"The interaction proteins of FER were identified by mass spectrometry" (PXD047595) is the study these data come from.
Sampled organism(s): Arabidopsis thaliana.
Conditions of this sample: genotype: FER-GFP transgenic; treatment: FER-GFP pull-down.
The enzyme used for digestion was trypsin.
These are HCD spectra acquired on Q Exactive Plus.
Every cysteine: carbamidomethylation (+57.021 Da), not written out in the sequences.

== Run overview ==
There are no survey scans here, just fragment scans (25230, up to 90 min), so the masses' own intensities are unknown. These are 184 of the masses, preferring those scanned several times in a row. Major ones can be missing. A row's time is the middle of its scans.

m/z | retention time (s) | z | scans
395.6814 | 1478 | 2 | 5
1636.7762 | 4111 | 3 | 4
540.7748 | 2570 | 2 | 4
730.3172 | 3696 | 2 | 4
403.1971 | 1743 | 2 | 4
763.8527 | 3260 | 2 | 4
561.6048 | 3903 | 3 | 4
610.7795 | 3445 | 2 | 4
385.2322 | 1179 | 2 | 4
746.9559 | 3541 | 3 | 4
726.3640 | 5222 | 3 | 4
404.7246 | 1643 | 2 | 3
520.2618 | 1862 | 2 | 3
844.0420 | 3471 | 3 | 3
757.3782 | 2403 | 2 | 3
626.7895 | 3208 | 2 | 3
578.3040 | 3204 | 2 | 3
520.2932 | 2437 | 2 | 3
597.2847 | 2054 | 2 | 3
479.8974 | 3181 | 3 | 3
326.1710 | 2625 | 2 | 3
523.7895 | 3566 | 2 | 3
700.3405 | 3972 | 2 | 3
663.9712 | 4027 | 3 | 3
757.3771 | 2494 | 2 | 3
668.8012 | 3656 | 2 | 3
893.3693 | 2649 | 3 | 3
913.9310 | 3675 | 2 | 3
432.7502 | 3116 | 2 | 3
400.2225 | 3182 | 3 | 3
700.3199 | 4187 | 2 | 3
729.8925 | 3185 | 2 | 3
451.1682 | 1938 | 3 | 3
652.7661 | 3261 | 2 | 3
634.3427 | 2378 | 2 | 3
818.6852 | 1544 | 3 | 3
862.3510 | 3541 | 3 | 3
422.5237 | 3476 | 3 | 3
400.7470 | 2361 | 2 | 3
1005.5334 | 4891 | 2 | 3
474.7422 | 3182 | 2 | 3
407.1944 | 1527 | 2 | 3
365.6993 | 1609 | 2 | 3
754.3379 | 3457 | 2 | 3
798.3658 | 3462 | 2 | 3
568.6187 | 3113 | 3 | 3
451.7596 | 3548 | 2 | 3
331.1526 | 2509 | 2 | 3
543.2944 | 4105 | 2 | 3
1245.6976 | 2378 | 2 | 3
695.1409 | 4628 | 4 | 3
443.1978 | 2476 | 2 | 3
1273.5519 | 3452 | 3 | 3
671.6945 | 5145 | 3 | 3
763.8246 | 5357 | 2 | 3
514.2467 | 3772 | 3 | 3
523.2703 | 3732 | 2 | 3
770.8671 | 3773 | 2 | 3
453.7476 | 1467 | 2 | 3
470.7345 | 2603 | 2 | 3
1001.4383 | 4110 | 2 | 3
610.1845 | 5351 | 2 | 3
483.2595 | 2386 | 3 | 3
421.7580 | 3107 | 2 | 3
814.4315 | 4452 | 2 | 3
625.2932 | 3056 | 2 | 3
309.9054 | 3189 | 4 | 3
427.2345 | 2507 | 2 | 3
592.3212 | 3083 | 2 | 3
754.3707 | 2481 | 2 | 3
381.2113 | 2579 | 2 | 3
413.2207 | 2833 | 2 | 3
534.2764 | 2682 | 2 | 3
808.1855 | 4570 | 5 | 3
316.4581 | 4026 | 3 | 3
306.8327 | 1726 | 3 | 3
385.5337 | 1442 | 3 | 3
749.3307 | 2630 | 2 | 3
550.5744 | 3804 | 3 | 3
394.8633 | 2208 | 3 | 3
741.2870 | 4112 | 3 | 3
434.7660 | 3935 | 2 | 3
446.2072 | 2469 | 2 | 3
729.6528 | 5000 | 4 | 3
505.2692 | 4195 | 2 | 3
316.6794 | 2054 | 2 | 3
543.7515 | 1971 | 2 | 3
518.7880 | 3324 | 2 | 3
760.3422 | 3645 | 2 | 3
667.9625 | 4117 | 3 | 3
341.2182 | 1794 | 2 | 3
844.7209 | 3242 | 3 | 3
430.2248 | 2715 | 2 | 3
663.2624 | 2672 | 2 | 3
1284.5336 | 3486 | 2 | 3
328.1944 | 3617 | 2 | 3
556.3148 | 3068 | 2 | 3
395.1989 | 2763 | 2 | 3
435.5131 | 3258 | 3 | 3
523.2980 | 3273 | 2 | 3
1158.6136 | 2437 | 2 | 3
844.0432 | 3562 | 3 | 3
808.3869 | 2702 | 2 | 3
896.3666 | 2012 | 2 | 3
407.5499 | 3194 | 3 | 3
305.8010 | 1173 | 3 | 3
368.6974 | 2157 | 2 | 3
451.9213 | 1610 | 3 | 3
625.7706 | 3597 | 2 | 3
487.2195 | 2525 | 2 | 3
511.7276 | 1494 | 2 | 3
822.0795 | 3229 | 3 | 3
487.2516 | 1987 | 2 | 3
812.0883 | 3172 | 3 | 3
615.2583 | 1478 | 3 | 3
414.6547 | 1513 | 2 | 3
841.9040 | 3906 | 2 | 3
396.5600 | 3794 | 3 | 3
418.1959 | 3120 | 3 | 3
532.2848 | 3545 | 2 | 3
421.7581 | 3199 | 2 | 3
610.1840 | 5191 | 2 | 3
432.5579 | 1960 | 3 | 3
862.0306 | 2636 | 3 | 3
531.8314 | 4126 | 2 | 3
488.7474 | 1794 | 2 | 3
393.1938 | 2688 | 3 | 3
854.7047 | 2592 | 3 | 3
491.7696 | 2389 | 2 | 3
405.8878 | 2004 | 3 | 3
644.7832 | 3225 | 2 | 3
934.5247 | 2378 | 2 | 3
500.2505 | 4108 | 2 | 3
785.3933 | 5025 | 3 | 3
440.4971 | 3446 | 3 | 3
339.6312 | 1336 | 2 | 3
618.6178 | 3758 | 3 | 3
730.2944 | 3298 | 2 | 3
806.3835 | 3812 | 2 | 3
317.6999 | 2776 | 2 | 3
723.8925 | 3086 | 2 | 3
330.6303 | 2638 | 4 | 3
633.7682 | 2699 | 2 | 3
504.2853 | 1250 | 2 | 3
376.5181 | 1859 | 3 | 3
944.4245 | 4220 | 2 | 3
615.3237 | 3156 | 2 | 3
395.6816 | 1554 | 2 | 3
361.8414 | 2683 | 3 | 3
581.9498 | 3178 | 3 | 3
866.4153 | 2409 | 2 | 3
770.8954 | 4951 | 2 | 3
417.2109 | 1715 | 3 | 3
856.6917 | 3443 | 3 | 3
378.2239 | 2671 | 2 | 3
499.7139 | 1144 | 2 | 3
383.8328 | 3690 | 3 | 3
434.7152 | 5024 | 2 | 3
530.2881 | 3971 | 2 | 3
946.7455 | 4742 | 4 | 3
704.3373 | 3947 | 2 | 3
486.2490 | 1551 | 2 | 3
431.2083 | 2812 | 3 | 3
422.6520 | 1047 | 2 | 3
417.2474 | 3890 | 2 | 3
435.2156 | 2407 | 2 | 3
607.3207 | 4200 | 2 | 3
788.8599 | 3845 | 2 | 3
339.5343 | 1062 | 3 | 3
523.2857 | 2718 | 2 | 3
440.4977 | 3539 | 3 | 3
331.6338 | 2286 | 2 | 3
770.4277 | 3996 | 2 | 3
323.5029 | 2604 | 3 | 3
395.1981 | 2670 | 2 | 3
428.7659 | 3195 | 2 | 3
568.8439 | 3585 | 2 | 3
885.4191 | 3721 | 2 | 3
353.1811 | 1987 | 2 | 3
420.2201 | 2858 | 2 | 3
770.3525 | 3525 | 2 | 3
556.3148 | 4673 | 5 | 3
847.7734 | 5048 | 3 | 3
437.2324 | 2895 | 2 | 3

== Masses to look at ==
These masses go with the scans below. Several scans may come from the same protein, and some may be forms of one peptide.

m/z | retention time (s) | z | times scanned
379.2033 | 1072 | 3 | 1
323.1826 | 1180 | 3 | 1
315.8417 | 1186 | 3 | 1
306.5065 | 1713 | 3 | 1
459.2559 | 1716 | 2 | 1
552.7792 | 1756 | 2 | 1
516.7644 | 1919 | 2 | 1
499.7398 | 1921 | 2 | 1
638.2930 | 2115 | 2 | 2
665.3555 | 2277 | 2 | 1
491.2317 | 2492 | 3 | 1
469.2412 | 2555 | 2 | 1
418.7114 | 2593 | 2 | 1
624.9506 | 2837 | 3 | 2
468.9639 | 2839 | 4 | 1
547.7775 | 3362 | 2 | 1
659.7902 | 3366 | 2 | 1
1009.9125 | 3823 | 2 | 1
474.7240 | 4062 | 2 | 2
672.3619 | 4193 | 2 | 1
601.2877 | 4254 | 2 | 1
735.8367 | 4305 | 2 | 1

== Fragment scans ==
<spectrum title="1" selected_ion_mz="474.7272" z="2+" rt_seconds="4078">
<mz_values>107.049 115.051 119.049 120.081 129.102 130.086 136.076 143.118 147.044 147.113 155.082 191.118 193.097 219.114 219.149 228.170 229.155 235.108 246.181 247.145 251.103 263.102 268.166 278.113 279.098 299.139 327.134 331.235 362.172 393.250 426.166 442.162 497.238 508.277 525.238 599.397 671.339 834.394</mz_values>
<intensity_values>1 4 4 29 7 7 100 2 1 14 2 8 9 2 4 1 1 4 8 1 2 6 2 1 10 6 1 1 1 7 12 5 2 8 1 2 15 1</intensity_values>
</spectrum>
Fragment matches:
- 115.051: b(2)+
- 120.081: Imm-F
- 129.102: y(1)-H2O+
- 130.086: y(1)-NH3+
- 136.076: Imm-Y
- 147.113: y(1)+
- 219.149: int. FV-CO
- 228.170: y(2)-H2O+
- 229.155: y(2)-NH3+
- 235.108: int. DF-CO
- 246.181: y(2)+
- 247.145: int. FV
- 251.103: int. YD-CO
- 263.102: int. DF
- 278.113: b(3)+
- 279.098: int. YD
- 299.139: int. YY-CO
- 327.134: int. YY
- 362.172: int. DFV
- 393.250: y(3)+
- 426.166: int. YDF
- 442.162: int. YYD
- 508.277: y(4)+
- 525.238: int. YDFV
- 671.339: y(5)+
Best match: GGYYDFVK
Reliability: 99%
Next best: none

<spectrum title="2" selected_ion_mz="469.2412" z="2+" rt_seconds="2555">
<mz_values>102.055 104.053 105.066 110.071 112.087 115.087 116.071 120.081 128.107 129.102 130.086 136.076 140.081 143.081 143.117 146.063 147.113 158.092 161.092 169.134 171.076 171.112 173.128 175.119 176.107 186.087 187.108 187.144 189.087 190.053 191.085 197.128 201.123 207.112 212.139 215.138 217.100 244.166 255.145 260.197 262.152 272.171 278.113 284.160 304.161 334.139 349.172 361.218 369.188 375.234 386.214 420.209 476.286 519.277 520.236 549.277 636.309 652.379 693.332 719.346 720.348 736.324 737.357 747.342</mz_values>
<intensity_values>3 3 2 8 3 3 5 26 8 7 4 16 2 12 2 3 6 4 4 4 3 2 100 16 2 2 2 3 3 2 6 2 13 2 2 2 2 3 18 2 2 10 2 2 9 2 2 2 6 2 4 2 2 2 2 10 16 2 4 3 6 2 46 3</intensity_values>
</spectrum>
Fragment matches:
- 112.087: Imm-R-NH3
- 136.076: Imm-Y
- 158.092: y(1)-NH3+
- 161.092: int. TS-CO
- 171.076: int. TS-H2O
- 173.128: a(2)+
- 175.119: y(1)+
- 187.144: int. IT-CO
- 189.087: int. TS
- 197.128: int. IT-H2O
- 201.123: b(2)+
- 215.138: int. IT
- 255.145: y(2)-NH3+
- 272.171: y(2)+
- 278.113: int. YN
- 284.160: b(3)-H2O+
- 386.214: y(3)+
- 549.277: y(4)+
- 636.309: y(5)+
- 719.346: y(6)-H2O+
- 737.357: y(6)+
Best match: SITSYNPR
Reliability: 99%
Next best: none

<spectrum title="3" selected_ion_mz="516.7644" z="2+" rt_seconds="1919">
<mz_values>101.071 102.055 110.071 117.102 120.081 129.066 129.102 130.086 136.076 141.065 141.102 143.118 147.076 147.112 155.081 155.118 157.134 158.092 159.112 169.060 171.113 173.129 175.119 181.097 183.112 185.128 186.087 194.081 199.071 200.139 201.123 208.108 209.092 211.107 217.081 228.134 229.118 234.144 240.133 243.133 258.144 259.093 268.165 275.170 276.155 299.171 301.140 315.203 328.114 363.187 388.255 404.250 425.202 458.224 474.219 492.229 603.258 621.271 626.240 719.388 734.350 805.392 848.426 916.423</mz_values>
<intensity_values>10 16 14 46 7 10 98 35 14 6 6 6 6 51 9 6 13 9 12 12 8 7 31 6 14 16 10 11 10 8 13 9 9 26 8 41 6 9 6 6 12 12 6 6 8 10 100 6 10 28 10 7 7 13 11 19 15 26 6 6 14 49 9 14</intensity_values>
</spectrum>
Fragment matches:
- 101.071: Imm-Q
- 102.055: Imm-E
- 129.102: y(1)-H2O+
- 130.086: y(1)-NH3+
- 147.112: y(1)+
- 200.139: a(2)+
- 211.107: b(2)-NH3+
- 228.134: b(2)+
- 258.144: y(2)-H2O+
- 276.155: y(2)+
- 299.171: b(3)+
- 363.187: y(3)+
- 458.224: y(8)-H2O++
- 474.219: y(4)-H2O+
- 492.229: y(4)+
- 603.258: y(5)-H2O+
- 621.271: y(5)+
- 734.350: y(6)+
- 805.392: y(7)+
- 916.423: y(8)-NH3+
Best match: VQAIEESEK
Reliability: 99%
Next best: none

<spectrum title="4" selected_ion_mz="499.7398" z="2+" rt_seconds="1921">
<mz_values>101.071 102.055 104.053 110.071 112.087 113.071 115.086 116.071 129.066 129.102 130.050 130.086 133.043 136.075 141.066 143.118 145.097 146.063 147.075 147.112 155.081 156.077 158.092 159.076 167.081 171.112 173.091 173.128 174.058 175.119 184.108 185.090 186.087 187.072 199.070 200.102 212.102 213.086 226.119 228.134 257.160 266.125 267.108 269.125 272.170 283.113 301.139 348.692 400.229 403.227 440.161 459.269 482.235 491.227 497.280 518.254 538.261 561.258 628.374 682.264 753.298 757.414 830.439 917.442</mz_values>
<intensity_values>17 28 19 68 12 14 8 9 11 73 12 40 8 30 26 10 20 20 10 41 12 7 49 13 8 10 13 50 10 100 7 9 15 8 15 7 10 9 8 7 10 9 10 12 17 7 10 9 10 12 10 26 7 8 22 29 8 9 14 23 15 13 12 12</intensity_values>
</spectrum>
Fragment matches:
- 101.071: Imm-Q
- 102.055: Imm-E
- 104.053: Imm-M
- 110.071: Imm-H
- 129.102: y(1)-H2O+
- 130.086: y(1)-NH3+
- 146.063: a(1)+
- 147.112: y(1)+
- 174.058: b(1)+
- 348.692: y(6)++
- 440.161: b(3)+
- 491.227: parent-NH3++
- 682.264: b(5)+
- 753.298: b(6)+
Best match: (ac)-MEHQNAVK
Reliability: 99%
Next best: none

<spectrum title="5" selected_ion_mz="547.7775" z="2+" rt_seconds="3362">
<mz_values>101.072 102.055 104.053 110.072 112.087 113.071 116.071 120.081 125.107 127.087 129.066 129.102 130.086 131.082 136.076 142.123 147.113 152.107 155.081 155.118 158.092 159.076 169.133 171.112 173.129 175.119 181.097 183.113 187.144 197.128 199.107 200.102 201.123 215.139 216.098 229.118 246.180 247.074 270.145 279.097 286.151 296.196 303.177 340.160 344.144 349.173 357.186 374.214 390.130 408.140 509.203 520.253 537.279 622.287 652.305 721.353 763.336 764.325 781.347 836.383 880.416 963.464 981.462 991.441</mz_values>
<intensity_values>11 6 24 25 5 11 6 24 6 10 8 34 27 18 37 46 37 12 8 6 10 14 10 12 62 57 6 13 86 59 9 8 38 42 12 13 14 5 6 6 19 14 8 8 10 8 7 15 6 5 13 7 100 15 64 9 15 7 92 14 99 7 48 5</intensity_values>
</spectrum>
Fragment matches:
- 101.072: Imm-Q
- 102.055: Imm-E
- 112.087: Imm-R-NH3
- 136.076: Imm-Y
- 158.092: y(1)-NH3+
- 173.129: int. TV-CO
- 175.119: y(1)+
- 183.113: int. TV-H2O
- 187.144: a(2)+
- 197.128: b(2)-H2O+
- 200.102: int. AQ
- 201.123: int. TV
- 215.139: b(2)+
- 229.118: int. VE
- 279.097: int. DY
- 286.151: y(2)-NH3+
- 296.196: b(3)-H2O+
- 303.177: y(2)+
- 344.144: int. VED
- 357.186: y(3)-NH3+
- 374.214: y(3)+
- 390.130: int. EDY-H2O
- 408.140: int. EDY
- 520.253: y(4)-NH3+
- 537.279: y(4)+
- 652.305: y(5)+
- 763.336: y(6)-H2O+
- 764.325: y(6)-NH3+
- 781.347: y(6)+
- 880.416: y(7)+
- 981.462: y(8)+
Best match: ITVEDYAQR
Reliability: 99%
Next best: none

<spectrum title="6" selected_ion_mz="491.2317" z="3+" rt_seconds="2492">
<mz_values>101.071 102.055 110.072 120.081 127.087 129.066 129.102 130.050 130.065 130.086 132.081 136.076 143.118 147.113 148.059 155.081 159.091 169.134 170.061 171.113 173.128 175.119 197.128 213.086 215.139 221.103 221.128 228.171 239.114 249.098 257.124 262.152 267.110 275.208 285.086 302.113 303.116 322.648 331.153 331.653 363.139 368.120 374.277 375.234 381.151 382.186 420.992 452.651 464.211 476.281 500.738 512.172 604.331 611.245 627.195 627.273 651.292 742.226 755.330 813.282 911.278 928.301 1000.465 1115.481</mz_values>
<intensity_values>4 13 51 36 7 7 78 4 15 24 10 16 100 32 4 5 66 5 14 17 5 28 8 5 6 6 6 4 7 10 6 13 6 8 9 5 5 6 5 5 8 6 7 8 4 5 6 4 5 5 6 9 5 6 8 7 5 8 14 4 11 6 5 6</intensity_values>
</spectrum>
Fragment matches:
- 110.072: Imm-H
- 129.102: y(1)-H2O+
- 130.086: y(1)-NH3+
- 143.118: a(2)+
- 147.113: y(1)+
- 159.091: Imm-W
- 171.113: b(2)+
- 228.171: int. VK
- 275.208: y(2)+
- 302.113: int. WD
- 368.120: int. HDD
- 374.277: y(3)+
- 500.738: y(9)++
- 604.331: y(5)+
- 651.292: y(11)++
- 1000.465: y(9)+
Best match: AVWDDGSHDDVKK
Reliability: 99%
Next best: none

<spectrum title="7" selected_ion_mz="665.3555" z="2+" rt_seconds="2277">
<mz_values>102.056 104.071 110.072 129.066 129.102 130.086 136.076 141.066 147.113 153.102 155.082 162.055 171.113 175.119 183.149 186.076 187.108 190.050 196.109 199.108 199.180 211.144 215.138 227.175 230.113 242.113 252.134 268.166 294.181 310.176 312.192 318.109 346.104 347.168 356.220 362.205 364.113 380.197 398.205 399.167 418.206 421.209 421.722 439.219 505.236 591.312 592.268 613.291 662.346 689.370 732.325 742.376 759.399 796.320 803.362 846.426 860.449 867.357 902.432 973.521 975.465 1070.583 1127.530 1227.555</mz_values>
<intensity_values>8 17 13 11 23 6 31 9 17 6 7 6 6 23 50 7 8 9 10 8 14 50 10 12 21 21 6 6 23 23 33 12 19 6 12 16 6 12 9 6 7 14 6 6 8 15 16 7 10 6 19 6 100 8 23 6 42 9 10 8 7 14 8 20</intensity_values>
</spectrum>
Fragment matches:
- 129.102: y(1)-H2O+
- 130.086: y(1)-NH3+
- 141.066: b(2)-H2O+
- 147.113: y(1)+
- 242.113: b(3)-H2O+
- 294.181: int. TPL-H2O
- 312.192: int. TPL
- 362.205: y(3)+
- 380.197: y(7)++
- 398.205: int. PATQ
- 421.722: y(8)-H2O++
- 591.312: y(5)+
- 613.291: int. PATQSQ
- 662.346: y(6)+
- 742.376: y(7)-NH3+
- 759.399: y(7)+
- 860.449: y(8)+
- 973.521: y(9)+
- 1070.583: y(10)+
Best match: GTTPLTPATQSQK
Reliability: 99%
Next best: none

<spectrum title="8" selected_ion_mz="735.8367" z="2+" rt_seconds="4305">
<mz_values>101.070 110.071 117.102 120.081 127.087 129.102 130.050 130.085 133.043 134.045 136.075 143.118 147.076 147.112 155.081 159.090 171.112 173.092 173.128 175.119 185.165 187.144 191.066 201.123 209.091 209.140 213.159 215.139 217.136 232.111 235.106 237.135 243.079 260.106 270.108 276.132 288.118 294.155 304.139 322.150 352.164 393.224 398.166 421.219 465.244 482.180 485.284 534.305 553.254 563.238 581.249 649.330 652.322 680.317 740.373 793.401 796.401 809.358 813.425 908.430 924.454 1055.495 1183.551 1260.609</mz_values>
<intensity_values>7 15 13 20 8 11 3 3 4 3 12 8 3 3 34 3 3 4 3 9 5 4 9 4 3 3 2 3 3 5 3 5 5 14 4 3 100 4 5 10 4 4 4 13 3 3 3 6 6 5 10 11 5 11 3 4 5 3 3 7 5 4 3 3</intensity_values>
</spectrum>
Fragment matches:
- 101.070: Imm-Q
- 110.071: Imm-H
- 120.081: Imm-F
- 127.087: int. PG-CO
- 133.043: Imm-C(cam)
- 134.045: y(1)+
- 155.081: int. PG
- 185.165: int. VL-CO
- 191.066: y(2)+
- 209.140: int. HV-CO
- 213.159: int. VL
- 232.111: a(2)+
- 237.135: int. HV
- 260.106: b(2)+
- 270.108: y(3)-H2O+
- 276.132: int. FQ
- 288.118: y(3)+
- 304.139: int. PSH-H2O
- 322.150: int. PSH
- 398.166: y(4)-H2O+
- 421.219: int. PSHV
- 465.244: int. HVLD
- 482.180: int. CPSH
- 534.305: int. PSHVL
- 553.254: a(5)+
- 581.249: b(5)+
- 649.330: int. PSHVLD
- 652.322: a(6)+
- 680.317: b(6)+
- 793.401: b(7)+
- 908.430: b(8)+
- 1055.495: b(9)+
- 1183.551: b(10)+
Best match: VCPSHVLDFQPGD
Reliability: 99%
Next best: none

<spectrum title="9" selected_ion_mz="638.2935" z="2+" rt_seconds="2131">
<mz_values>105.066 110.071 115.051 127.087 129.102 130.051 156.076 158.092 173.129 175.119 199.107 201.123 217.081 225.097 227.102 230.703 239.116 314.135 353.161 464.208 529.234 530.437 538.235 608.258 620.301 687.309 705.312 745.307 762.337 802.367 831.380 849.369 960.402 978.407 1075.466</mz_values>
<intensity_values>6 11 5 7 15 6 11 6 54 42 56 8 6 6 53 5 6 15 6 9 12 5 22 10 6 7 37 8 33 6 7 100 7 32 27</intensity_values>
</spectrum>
Fragment matches:
- 158.092: y(1)-NH3+
- 173.129: a(2)+
- 175.119: y(1)+
- 199.107: int. PE-CO
- 201.123: b(2)+
- 217.081: int. ES
- 227.102: int. PE
- 314.135: int. PES
- 353.161: y(7)++
- 464.208: y(4)+
- 529.234: y(11)-H2O++
- 538.235: y(11)++
- 608.258: y(6)+
- 687.309: y(7)-H2O+
- 705.312: y(7)+
- 745.307: y(8)-NH3+
- 762.337: y(8)+
- 849.369: y(9)+
- 960.402: y(10)-H2O+
- 978.407: y(10)+
- 1075.466: y(11)+
Best match: SLPESGPGSSSDR
Reliability: 99%
Next best: none

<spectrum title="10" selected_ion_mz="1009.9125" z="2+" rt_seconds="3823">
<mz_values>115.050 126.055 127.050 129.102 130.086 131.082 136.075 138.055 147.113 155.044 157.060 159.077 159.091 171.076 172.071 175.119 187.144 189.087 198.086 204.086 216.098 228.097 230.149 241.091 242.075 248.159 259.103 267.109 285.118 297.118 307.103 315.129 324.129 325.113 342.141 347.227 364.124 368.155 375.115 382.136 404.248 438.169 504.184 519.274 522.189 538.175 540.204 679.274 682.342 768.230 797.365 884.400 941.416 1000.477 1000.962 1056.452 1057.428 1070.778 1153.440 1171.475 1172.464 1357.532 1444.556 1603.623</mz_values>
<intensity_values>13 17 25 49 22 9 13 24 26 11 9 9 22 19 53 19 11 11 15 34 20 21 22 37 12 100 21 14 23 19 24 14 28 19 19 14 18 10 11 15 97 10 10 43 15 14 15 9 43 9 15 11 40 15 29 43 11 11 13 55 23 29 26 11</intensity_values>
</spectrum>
Fragment matches:
- 115.050: int. GG
- 129.102: y(1)-H2O+
- 130.086: y(1)-NH3+
- 131.082: int. TG-CO
- 136.075: Imm-Y
- 147.113: y(1)+
- 155.044: b(2)-NH3+
- 159.077: int. TG
- 159.091: Imm-W
- 171.076: int. ST-H2O
- 172.071: b(2)+
- 189.087: int. ST
- 198.086: int. TGG-H2O
- 216.098: int. TGG
- 230.149: y(2)-H2O+
- 241.091: b(3)-H2O+
- 242.075: b(3)-NH3+
- 248.159: y(2)+
- 259.103: b(3)+
- 342.141: b(4)-H2O+
- 347.227: y(3)+
- 375.115: int. DDGS
- 404.248: y(4)+
- 519.274: y(5)+
- 679.274: y(12)++
- 682.342: y(6)+
- 797.365: y(7)+
- 884.400: y(8)+
- 941.416: y(9)+
- 1056.452: y(10)+
- 1171.475: y(11)+
- 1357.532: y(12)+
Best match: GNSTGGTSWDDGSDYDGVTK
Reliability: 99%
Next best: none

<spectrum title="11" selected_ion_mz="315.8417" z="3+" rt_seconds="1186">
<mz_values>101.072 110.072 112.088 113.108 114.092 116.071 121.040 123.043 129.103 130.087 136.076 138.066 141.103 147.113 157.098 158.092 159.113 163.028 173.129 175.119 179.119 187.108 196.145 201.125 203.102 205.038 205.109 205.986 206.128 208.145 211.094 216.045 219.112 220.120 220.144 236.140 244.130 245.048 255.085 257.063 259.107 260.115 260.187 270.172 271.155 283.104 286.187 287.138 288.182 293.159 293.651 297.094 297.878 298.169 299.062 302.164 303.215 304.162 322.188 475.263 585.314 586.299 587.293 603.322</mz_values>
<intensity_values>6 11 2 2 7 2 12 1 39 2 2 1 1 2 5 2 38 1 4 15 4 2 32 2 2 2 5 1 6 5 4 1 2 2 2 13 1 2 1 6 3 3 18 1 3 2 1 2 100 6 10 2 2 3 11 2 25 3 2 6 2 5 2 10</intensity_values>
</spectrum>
Fragment matches:
- 101.072: Imm-Q
- 112.088: Imm-R-NH3
- 158.092: y(1)-NH3+
- 159.113: a(2)+
- 175.119: y(1)+
- 187.108: b(2)+
- 244.130: b(3)+
- 286.187: y(2)-NH3+
- 293.159: y(5)-H2O++
- 293.651: y(5)-NH3++
- 302.164: y(5)++
- 303.215: y(2)+
- 475.263: y(4)+
- 585.314: y(5)-H2O+
- 586.299: y(5)-NH3+
- 603.322: y(5)+
Best match: SVGVQGDKR
Reliability: 99%
Next best: none

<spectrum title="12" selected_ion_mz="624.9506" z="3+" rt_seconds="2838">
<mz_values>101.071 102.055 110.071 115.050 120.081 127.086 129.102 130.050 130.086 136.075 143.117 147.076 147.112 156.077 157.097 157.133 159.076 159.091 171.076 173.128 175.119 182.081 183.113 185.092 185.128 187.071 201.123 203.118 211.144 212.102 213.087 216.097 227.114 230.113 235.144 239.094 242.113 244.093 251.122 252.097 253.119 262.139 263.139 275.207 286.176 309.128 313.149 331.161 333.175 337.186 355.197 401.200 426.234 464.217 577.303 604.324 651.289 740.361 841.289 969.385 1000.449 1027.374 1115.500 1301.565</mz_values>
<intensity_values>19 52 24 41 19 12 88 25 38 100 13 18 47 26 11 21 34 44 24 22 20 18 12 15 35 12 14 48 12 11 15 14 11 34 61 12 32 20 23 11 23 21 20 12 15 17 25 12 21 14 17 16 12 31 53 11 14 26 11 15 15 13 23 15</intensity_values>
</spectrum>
Against scan 6, this peptide measures about 401.16 Da heavier. Shared peaks include that scan's y(1)+, y(2)+, y(5)+ and y(11)++.
Fragment matches:
- 102.055: Imm-E
- 110.071: Imm-H
- 115.050: b(2)+
- 129.102: y(1)-H2O+
- 130.086: y(1)-NH3+
- 147.112: y(1)+
- 159.091: Imm-W
- 216.097: a(3)+
- 244.093: b(3)+
- 275.207: y(2)+
- 604.324: y(5)+
- 651.289: y(11)++
- 1115.500: y(10)+
- 1301.565: y(11)+
Best match: GGETGAVWDDGSHDDVKK
Reliability: 90%
Next best: none

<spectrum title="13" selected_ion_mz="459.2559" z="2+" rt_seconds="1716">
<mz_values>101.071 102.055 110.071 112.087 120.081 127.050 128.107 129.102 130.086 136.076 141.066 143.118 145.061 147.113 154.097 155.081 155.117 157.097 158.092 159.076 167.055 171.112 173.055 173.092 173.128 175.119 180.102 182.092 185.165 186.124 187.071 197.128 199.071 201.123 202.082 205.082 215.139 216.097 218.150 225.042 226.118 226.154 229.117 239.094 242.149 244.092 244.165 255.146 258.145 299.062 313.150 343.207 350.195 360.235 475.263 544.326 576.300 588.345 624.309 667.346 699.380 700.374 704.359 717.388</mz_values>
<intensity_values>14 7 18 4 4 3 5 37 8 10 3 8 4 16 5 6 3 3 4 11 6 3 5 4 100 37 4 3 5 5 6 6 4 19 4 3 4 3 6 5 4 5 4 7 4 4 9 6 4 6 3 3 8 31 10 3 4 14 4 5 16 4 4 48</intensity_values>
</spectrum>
Fragment matches:
- 102.055: Imm-E
- 112.087: Imm-R-NH3
- 145.061: int. DG-CO
- 158.092: y(1)-NH3+
- 173.055: int. DG
- 173.128: a(2)+
- 175.119: y(1)+
- 186.124: int. GK
- 201.123: b(2)+
- 229.117: int. VE
- 343.207: y(3)-NH3+
- 350.195: y(6)-H2O++
- 360.235: y(3)+
- 475.263: y(4)+
- 588.345: y(5)+
- 699.380: y(6)-H2O+
- 717.388: y(6)+
Best match: TVELDGKR
Reliability: 99%
Next best: none

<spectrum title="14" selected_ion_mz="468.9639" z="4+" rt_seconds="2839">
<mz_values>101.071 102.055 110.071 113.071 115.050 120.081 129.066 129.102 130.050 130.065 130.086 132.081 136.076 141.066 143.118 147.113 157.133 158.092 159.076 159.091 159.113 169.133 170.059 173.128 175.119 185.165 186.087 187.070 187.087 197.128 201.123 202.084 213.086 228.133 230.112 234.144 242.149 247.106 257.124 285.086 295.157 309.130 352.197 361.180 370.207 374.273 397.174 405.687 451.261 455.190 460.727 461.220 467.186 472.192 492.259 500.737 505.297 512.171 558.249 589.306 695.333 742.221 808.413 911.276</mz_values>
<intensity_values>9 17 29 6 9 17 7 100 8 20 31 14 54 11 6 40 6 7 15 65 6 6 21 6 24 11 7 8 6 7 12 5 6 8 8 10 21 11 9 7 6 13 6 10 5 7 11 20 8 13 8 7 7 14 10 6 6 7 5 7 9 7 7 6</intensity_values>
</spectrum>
Compared with scan 6, this peptide measures about 401.15 Da heavier. Recurring here: that scan's y(1)+, y(3)+ and y(9)++.
Fragment matches:
- 102.055: Imm-E
- 110.071: Imm-H
- 115.050: b(2)+
- 129.102: y(1)-H2O+
- 130.086: y(1)-NH3+
- 147.113: y(1)+
- 159.091: Imm-W
- 228.133: int. GAV
- 230.112: int. TGA
- 374.273: y(3)+
- 455.190: b(6)-H2O+
- 467.186: int. HDDV
- 500.737: y(9)++
- 558.249: y(10)++
Best match: GGETGAVWDDGSHDDVKK
Reliability: 85%
Next best: other, 15%

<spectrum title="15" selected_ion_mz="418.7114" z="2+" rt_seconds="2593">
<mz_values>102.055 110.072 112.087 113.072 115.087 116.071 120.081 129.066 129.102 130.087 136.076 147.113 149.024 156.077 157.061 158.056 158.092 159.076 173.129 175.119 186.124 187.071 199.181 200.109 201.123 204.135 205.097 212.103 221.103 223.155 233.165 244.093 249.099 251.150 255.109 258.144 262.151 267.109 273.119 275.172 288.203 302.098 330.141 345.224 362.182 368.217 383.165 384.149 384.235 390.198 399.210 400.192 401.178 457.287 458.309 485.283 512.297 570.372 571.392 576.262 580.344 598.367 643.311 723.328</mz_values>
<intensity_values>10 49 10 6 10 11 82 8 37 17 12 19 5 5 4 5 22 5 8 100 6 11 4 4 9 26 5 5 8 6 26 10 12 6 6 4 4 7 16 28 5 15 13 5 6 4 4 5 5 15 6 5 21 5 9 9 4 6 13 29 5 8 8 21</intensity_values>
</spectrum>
Fragment matches:
- 102.055: Imm-E
- 120.081: Imm-F
- 129.102: y(1)-H2O+
- 130.087: y(1)-NH3+
- 147.113: y(1)+
- 186.124: y(2)-H2O+
- 204.135: y(2)+
- 233.165: a(2)+
- 244.093: int. DAG
- 258.144: y(3)-NH3+
- 275.172: y(3)+
- 302.098: int. GED
- 390.198: y(4)+
- 576.262: y(6)+
- 723.328: y(7)+
Best match: IFGEDAGK
Reliability: 99%
Next best: none

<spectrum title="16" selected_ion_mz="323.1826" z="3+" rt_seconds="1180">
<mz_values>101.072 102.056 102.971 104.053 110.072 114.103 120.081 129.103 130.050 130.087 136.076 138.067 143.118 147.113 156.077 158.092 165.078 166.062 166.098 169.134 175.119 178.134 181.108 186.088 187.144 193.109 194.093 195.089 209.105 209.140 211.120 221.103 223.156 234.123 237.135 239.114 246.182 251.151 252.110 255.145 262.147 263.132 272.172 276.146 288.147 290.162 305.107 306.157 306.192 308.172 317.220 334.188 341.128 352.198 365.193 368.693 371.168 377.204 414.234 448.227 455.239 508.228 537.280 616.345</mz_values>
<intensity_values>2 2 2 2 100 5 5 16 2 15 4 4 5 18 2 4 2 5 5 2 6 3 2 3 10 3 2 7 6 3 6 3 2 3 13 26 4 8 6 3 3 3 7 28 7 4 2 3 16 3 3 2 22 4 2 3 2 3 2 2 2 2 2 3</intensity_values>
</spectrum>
Fragment matches:
- 110.072: Imm-H
- 129.103: y(1)-H2O+
- 130.087: y(1)-NH3+
- 147.113: y(1)+
- 187.144: a(2)+
- 246.182: y(2)+
- 317.220: y(3)+
- 334.188: b(3)-H2O+
- 352.198: b(3)+
- 365.193: int. LHN
- 368.693: y(7)-NH3++
- 371.168: int. NANA
- 377.204: y(7)++
- 414.234: y(4)-NH3+
- 448.227: b(4)-H2O+
- 537.280: b(5)+
- 616.345: y(6)+
Best match: TLHNANAVK
Reliability: 99%
Next best: none

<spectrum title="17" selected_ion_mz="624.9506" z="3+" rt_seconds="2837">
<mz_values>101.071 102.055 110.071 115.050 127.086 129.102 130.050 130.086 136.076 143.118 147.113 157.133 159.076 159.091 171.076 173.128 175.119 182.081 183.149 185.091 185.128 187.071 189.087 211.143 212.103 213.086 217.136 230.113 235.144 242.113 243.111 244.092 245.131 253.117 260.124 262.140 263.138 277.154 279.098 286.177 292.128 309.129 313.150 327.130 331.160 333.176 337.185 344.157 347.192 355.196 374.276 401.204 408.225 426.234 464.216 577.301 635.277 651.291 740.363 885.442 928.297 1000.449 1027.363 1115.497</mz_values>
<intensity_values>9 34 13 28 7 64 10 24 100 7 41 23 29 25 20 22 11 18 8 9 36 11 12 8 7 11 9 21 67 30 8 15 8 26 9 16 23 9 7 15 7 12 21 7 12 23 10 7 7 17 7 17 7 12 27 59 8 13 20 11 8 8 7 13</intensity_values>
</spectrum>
The same precursor as scan 12 and at about the same time. Shared peaks include that scan's b(2)+, b(3)+, y(1)+, y(10)+ and y(11)++.
Fragment matches:
- 102.055: Imm-E
- 110.071: Imm-H
- 115.050: b(2)+
- 129.102: y(1)-H2O+
- 130.086: y(1)-NH3+
- 147.113: y(1)+
- 159.091: Imm-W
- 244.092: b(3)+
- 327.130: b(4)-H2O+
- 374.276: y(3)+
- 651.291: y(11)++
- 885.442: y(8)+
- 1115.497: y(10)+
Best match: GGETGAVWDDGSHDDVKK
Reliability: 90%
Next best: none

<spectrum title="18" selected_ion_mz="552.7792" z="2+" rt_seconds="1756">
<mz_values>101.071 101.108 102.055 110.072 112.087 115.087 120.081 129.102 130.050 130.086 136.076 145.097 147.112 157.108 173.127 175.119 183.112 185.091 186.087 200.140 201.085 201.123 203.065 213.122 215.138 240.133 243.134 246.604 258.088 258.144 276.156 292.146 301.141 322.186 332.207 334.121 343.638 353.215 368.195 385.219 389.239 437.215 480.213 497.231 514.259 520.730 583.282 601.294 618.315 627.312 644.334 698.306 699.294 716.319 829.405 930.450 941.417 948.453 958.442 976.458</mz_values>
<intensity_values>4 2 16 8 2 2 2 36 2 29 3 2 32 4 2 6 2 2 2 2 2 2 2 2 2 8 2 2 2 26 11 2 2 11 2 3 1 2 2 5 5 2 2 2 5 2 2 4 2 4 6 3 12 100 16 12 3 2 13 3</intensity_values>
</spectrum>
Fragment matches:
- 101.108: Imm-K
- 102.055: Imm-E
- 112.087: Imm-R-NH3
- 129.102: y(1)-H2O+
- 130.086: y(1)-NH3+
- 147.112: y(1)+
- 203.065: int. SD
- 215.138: int. IE-CO
- 243.134: int. IE
- 258.144: y(2)-H2O+
- 276.156: y(2)+
- 292.146: b(5)-H2O++
- 368.195: b(3)-NH3+
- 385.219: b(3)+
- 389.239: y(3)+
- 497.231: b(4)-NH3+
- 514.259: b(4)+
- 583.282: b(5)-H2O+
- 601.294: b(5)+
- 698.306: b(6)-H2O+
- 699.294: b(6)-NH3+
- 716.319: b(6)+
- 829.405: b(7)+
- 930.450: a(8)+
- 941.417: b(8)-NH3+
- 948.453: y(8)+
- 958.442: b(8)+
Best match: RVEESDIEK
Reliability: 99%
Next best: none

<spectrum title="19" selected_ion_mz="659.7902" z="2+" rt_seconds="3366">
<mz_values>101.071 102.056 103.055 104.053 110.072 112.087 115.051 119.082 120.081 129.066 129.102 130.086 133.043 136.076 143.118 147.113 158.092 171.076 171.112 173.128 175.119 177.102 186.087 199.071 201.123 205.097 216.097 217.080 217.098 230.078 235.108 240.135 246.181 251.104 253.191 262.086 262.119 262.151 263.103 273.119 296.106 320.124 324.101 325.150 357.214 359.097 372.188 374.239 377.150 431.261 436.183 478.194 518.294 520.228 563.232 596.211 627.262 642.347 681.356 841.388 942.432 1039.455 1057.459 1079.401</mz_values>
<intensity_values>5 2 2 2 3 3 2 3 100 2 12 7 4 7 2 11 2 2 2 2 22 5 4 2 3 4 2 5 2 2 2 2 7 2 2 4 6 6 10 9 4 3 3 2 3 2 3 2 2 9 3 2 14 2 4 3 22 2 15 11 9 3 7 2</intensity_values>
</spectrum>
Fragment matches:
- 101.071: Imm-Q
- 115.051: b(2)+
- 120.081: Imm-F
- 129.102: y(1)-H2O+
- 130.086: y(1)-NH3+
- 133.043: Imm-C(cam)
- 136.076: Imm-Y
- 147.113: y(1)+
- 158.092: int. GQ-CO
- 177.102: int. GF-CO
- 186.087: int. GQ
- 199.071: int. DT-H2O
- 205.097: int. GF
- 217.080: int. DT
- 235.108: int. FD-CO
- 246.181: y(2)+
- 251.104: int. YS
- 262.086: int. TC
- 262.119: b(3)+
- 263.103: int. FD
- 273.119: int. SGQ
- 296.106: int. CY-CO
- 320.124: int. GFD
- 324.101: int. CY
- 357.214: y(3)-NH3+
- 372.188: int. SGQV
- 374.239: y(3)+
- 377.150: b(4)+
- 431.261: y(4)+
- 436.183: int. YSGQ
- 478.194: b(5)+
- 518.294: y(5)+
- 520.228: y(9)-H2O++
- 681.356: y(6)+
- 841.388: y(7)+
- 942.432: y(8)+
- 1039.455: y(9)-H2O+
- 1057.459: y(9)+
Best match: GGFDTCYSGQVK
Reliability: 99%
Next best: none

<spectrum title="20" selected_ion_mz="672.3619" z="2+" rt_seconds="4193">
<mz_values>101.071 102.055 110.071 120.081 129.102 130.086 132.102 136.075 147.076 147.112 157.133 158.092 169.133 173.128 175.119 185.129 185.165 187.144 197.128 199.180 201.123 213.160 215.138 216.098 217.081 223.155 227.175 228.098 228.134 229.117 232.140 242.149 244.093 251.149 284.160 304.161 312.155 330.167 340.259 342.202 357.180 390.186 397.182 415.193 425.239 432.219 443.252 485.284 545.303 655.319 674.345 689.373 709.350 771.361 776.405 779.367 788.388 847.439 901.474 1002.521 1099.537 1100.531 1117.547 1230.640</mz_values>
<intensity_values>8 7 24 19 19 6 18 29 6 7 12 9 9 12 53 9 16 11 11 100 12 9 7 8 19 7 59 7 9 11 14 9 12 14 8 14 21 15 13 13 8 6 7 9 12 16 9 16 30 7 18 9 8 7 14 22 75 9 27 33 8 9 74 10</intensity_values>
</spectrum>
Fragment matches:
- 101.071: Imm-Q
- 102.055: Imm-E
- 158.092: y(1)-NH3+
- 175.119: y(1)+
- 187.144: int. TI-CO
- 197.128: int. TI-H2O
- 199.180: a(2)+
- 201.123: int. LD-CO
- 215.138: int. TI
- 216.098: int. NE-CO
- 217.081: int. DT
- 227.175: b(2)+
- 228.134: int. IN
- 229.117: int. LD
- 242.149: int. IQ
- 244.093: int. NE
- 304.161: y(2)+
- 312.155: int. LDT-H2O
- 330.167: int. LDT
- 342.202: b(3)+
- 415.193: y(3)-NH3+
- 425.239: b(4)-H2O+
- 432.219: y(3)+
- 443.252: b(4)+
- 545.303: y(4)+
- 674.345: y(5)+
- 771.361: y(6)-NH3+
- 788.388: y(6)+
- 901.474: y(7)+
- 1002.521: y(8)+
- 1099.537: y(9)-H2O+
- 1100.531: y(9)-H2O+ iso1
- 1117.547: y(9)+
- 1230.640: y(10)+
Best match: ILDTINEIQER
Reliability: 99%
Next best: none

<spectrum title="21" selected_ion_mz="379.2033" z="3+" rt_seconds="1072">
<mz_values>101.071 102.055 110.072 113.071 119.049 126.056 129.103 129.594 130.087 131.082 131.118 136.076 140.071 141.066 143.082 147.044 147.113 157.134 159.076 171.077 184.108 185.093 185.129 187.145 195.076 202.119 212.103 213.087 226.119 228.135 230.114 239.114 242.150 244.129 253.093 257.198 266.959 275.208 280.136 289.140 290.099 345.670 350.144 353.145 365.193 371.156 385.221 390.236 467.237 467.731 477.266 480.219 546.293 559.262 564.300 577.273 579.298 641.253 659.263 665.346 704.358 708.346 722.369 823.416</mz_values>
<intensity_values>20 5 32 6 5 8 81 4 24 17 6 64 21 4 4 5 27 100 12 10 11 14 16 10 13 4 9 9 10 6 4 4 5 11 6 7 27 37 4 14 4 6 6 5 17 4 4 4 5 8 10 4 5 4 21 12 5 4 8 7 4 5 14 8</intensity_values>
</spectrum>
Fragment matches:
- 101.071: Imm-Q
- 129.103: y(1)-H2O+
- 129.594: y(2)-NH3++
- 130.087: y(1)-NH3+
- 147.113: y(1)+
- 157.134: a(2)+
- 185.129: b(2)+
- 257.198: y(2)-H2O+
- 275.208: y(2)+
- 290.099: int. SSD
- 390.236: y(3)+
- 467.237: y(9)-H2O++
- 467.731: y(9)-NH3++
- 477.266: y(4)+
- 546.293: y(5)-H2O+
- 564.300: y(5)+
- 665.346: y(6)+
- 704.358: y(7)-H2O+
- 722.369: y(7)+
- 823.416: y(8)+
Best match: ALQTGTSSDKK
Reliability: 99%
Next best: none

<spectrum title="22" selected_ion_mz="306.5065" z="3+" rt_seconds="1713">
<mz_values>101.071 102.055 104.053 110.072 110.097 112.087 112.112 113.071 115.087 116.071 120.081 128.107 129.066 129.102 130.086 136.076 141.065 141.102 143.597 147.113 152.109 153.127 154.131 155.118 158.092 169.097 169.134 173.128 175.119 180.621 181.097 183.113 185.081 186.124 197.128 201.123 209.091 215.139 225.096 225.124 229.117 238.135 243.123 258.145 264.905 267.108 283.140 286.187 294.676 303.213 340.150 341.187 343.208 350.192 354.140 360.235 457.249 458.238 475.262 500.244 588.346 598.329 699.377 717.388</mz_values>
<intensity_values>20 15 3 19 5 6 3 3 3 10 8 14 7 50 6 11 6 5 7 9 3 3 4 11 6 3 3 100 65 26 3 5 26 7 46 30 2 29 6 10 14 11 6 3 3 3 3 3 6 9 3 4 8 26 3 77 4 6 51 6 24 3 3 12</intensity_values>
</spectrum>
Same neutral mass as scan 13, in a different charge state and at about the same time. Shared peaks include that scan's b(2)+, y(1)+, y(3)+, y(4)+, y(5)+ and y(6)+.
Fragment matches:
- 102.055: Imm-E
- 112.087: Imm-R-NH3
- 143.597: y(2)-NH3++
- 152.109: y(2)++
- 158.092: y(1)-NH3+
- 173.128: a(2)+
- 175.119: y(1)+
- 180.621: y(3)++
- 183.113: b(2)-H2O+
- 186.124: int. GK
- 201.123: b(2)+
- 229.117: int. VE
- 238.135: y(4)++
- 286.187: y(2)-NH3+
- 294.676: y(5)++
- 303.213: y(2)+
- 343.208: y(3)-NH3+
- 350.192: y(6)-H2O++
- 360.235: y(3)+
- 457.249: y(4)-H2O+
- 458.238: y(4)-NH3+
- 475.262: y(4)+
- 588.346: y(5)+
- 699.377: y(6)-H2O+
- 717.388: y(6)+
Best match: TVELDGKR
Reliability: 99%
Next best: none

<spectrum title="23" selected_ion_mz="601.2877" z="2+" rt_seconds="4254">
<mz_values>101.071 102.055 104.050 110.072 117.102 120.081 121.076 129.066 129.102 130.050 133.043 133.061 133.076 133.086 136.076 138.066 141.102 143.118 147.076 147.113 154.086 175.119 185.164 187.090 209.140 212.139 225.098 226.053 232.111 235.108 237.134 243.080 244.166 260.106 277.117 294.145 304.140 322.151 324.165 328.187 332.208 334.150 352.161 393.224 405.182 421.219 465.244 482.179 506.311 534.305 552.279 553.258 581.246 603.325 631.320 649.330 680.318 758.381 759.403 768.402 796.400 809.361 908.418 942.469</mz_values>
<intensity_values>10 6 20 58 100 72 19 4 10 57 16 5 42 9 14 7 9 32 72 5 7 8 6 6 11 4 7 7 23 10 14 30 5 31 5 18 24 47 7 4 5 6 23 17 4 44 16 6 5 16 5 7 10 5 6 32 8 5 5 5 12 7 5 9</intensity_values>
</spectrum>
Against scan 8, the neutral mass is about 269.10 Da lighter. Recurring here: scan 8's b(2)+, b(5)+ and b(6)+.
Fragment matches:
- 101.071: Imm-Q
- 110.072: Imm-H
- 120.081: Imm-F
- 129.066: y(1)-H2O+
- 130.050: y(1)-NH3+
- 133.043: Imm-C(cam)
- 147.076: y(1)+
- 232.111: a(2)+
- 260.106: b(2)+
- 277.117: y(2)-NH3+
- 294.145: y(2)+
- 304.140: int. PSH-H2O
- 322.151: int. PSH
- 324.165: int. SHV
- 328.187: int. VLD
- 421.219: int. PSHV
- 465.244: int. HVLD
- 482.179: int. CPSH
- 534.305: int. PSHVL
- 553.258: a(5)+
- 581.246: b(5)+
- 649.330: int. PSHVLD
- 680.318: b(6)+
- 758.381: y(6)+
- 942.469: y(8)+
Best match: VCPSHVLDFQ
Reliability: 99%
Next best: none

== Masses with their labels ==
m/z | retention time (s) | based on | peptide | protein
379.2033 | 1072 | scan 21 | ALQTGTSSDKK | BCA1
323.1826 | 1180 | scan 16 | TLHNANAVK | SYP122
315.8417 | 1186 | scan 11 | SVGVQGDKR | GMP synthase [glutamine-hydrolyzing] (Q9CAD1)
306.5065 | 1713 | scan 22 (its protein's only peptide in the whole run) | TVELDGKR | RABE1D (or a close relative) (rests on one peptide)
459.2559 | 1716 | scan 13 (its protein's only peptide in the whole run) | TVELDGKR | RABE1D (or a close relative) (rests on one peptide)
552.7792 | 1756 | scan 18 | RVEESDIEK | CYP84A1
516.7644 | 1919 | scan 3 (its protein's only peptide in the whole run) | VQAIEESEK | PILS5 (rests on one peptide)
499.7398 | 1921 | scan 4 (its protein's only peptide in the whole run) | (ac)-MEHQNAVK | MOS14 (rests on one peptide)
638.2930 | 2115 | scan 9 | SLPESGPGSSSDR | SYP122
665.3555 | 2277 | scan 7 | GTTPLTPATQSQK | JAL34
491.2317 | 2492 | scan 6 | AVWDDGSHDDVKK | JAL34
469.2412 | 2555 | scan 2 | SITSYNPR | GMP synthase [glutamine-hydrolyzing] (Q9CAD1)
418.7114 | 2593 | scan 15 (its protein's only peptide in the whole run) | IFGEDAGK | HAT (rests on one peptide)
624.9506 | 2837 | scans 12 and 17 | GGETGAVWDDGSHDDVKK | JAL34
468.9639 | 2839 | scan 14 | GGETGAVWDDGSHDDVKK | JAL34
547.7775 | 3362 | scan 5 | ITVEDYAQR | LOX2
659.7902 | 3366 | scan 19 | GGFDTCYSGQVK | MOJ9.20
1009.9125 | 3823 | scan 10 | GNSTGGTSWDDGSDYDGVTK | JAL34
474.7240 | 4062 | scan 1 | GGYYDFVK | BCA1
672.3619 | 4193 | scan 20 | ILDTINEIQER | SYP122
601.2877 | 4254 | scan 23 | VCPSHVLDFQ | BCA1
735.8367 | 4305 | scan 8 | VCPSHVLDFQPGD | BCA1

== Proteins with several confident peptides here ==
- Scans 1, 8, 21 and 23: 4 peptides of Beta carbonic anhydrase 1, chloroplastic (BCA1, P27140). These scans cover residues 114-124, 172-184 and 311-318 of its 347 residues.
- Scans 2 and 11: 2 peptides of GMP synthase [glutamine-hydrolyzing] (At1g63660, Q9CAD1). These scans cover residues 46-53 and 465-473 of its 534 residues.
- Scans 6, 7, 10, 12, 14 and 17: 4 peptides of Jacalin-related lectin 34 (JAL34, O04310). These scans cover residues 259-278, 413-430 and 550-562 of its 705 residues.
- Scans 9, 16 and 20: 3 peptides of Syntaxin-122 (SYP122, Q9SVC2). These scans cover residues 76-84, 120-132 and 209-219 of its 341 residues.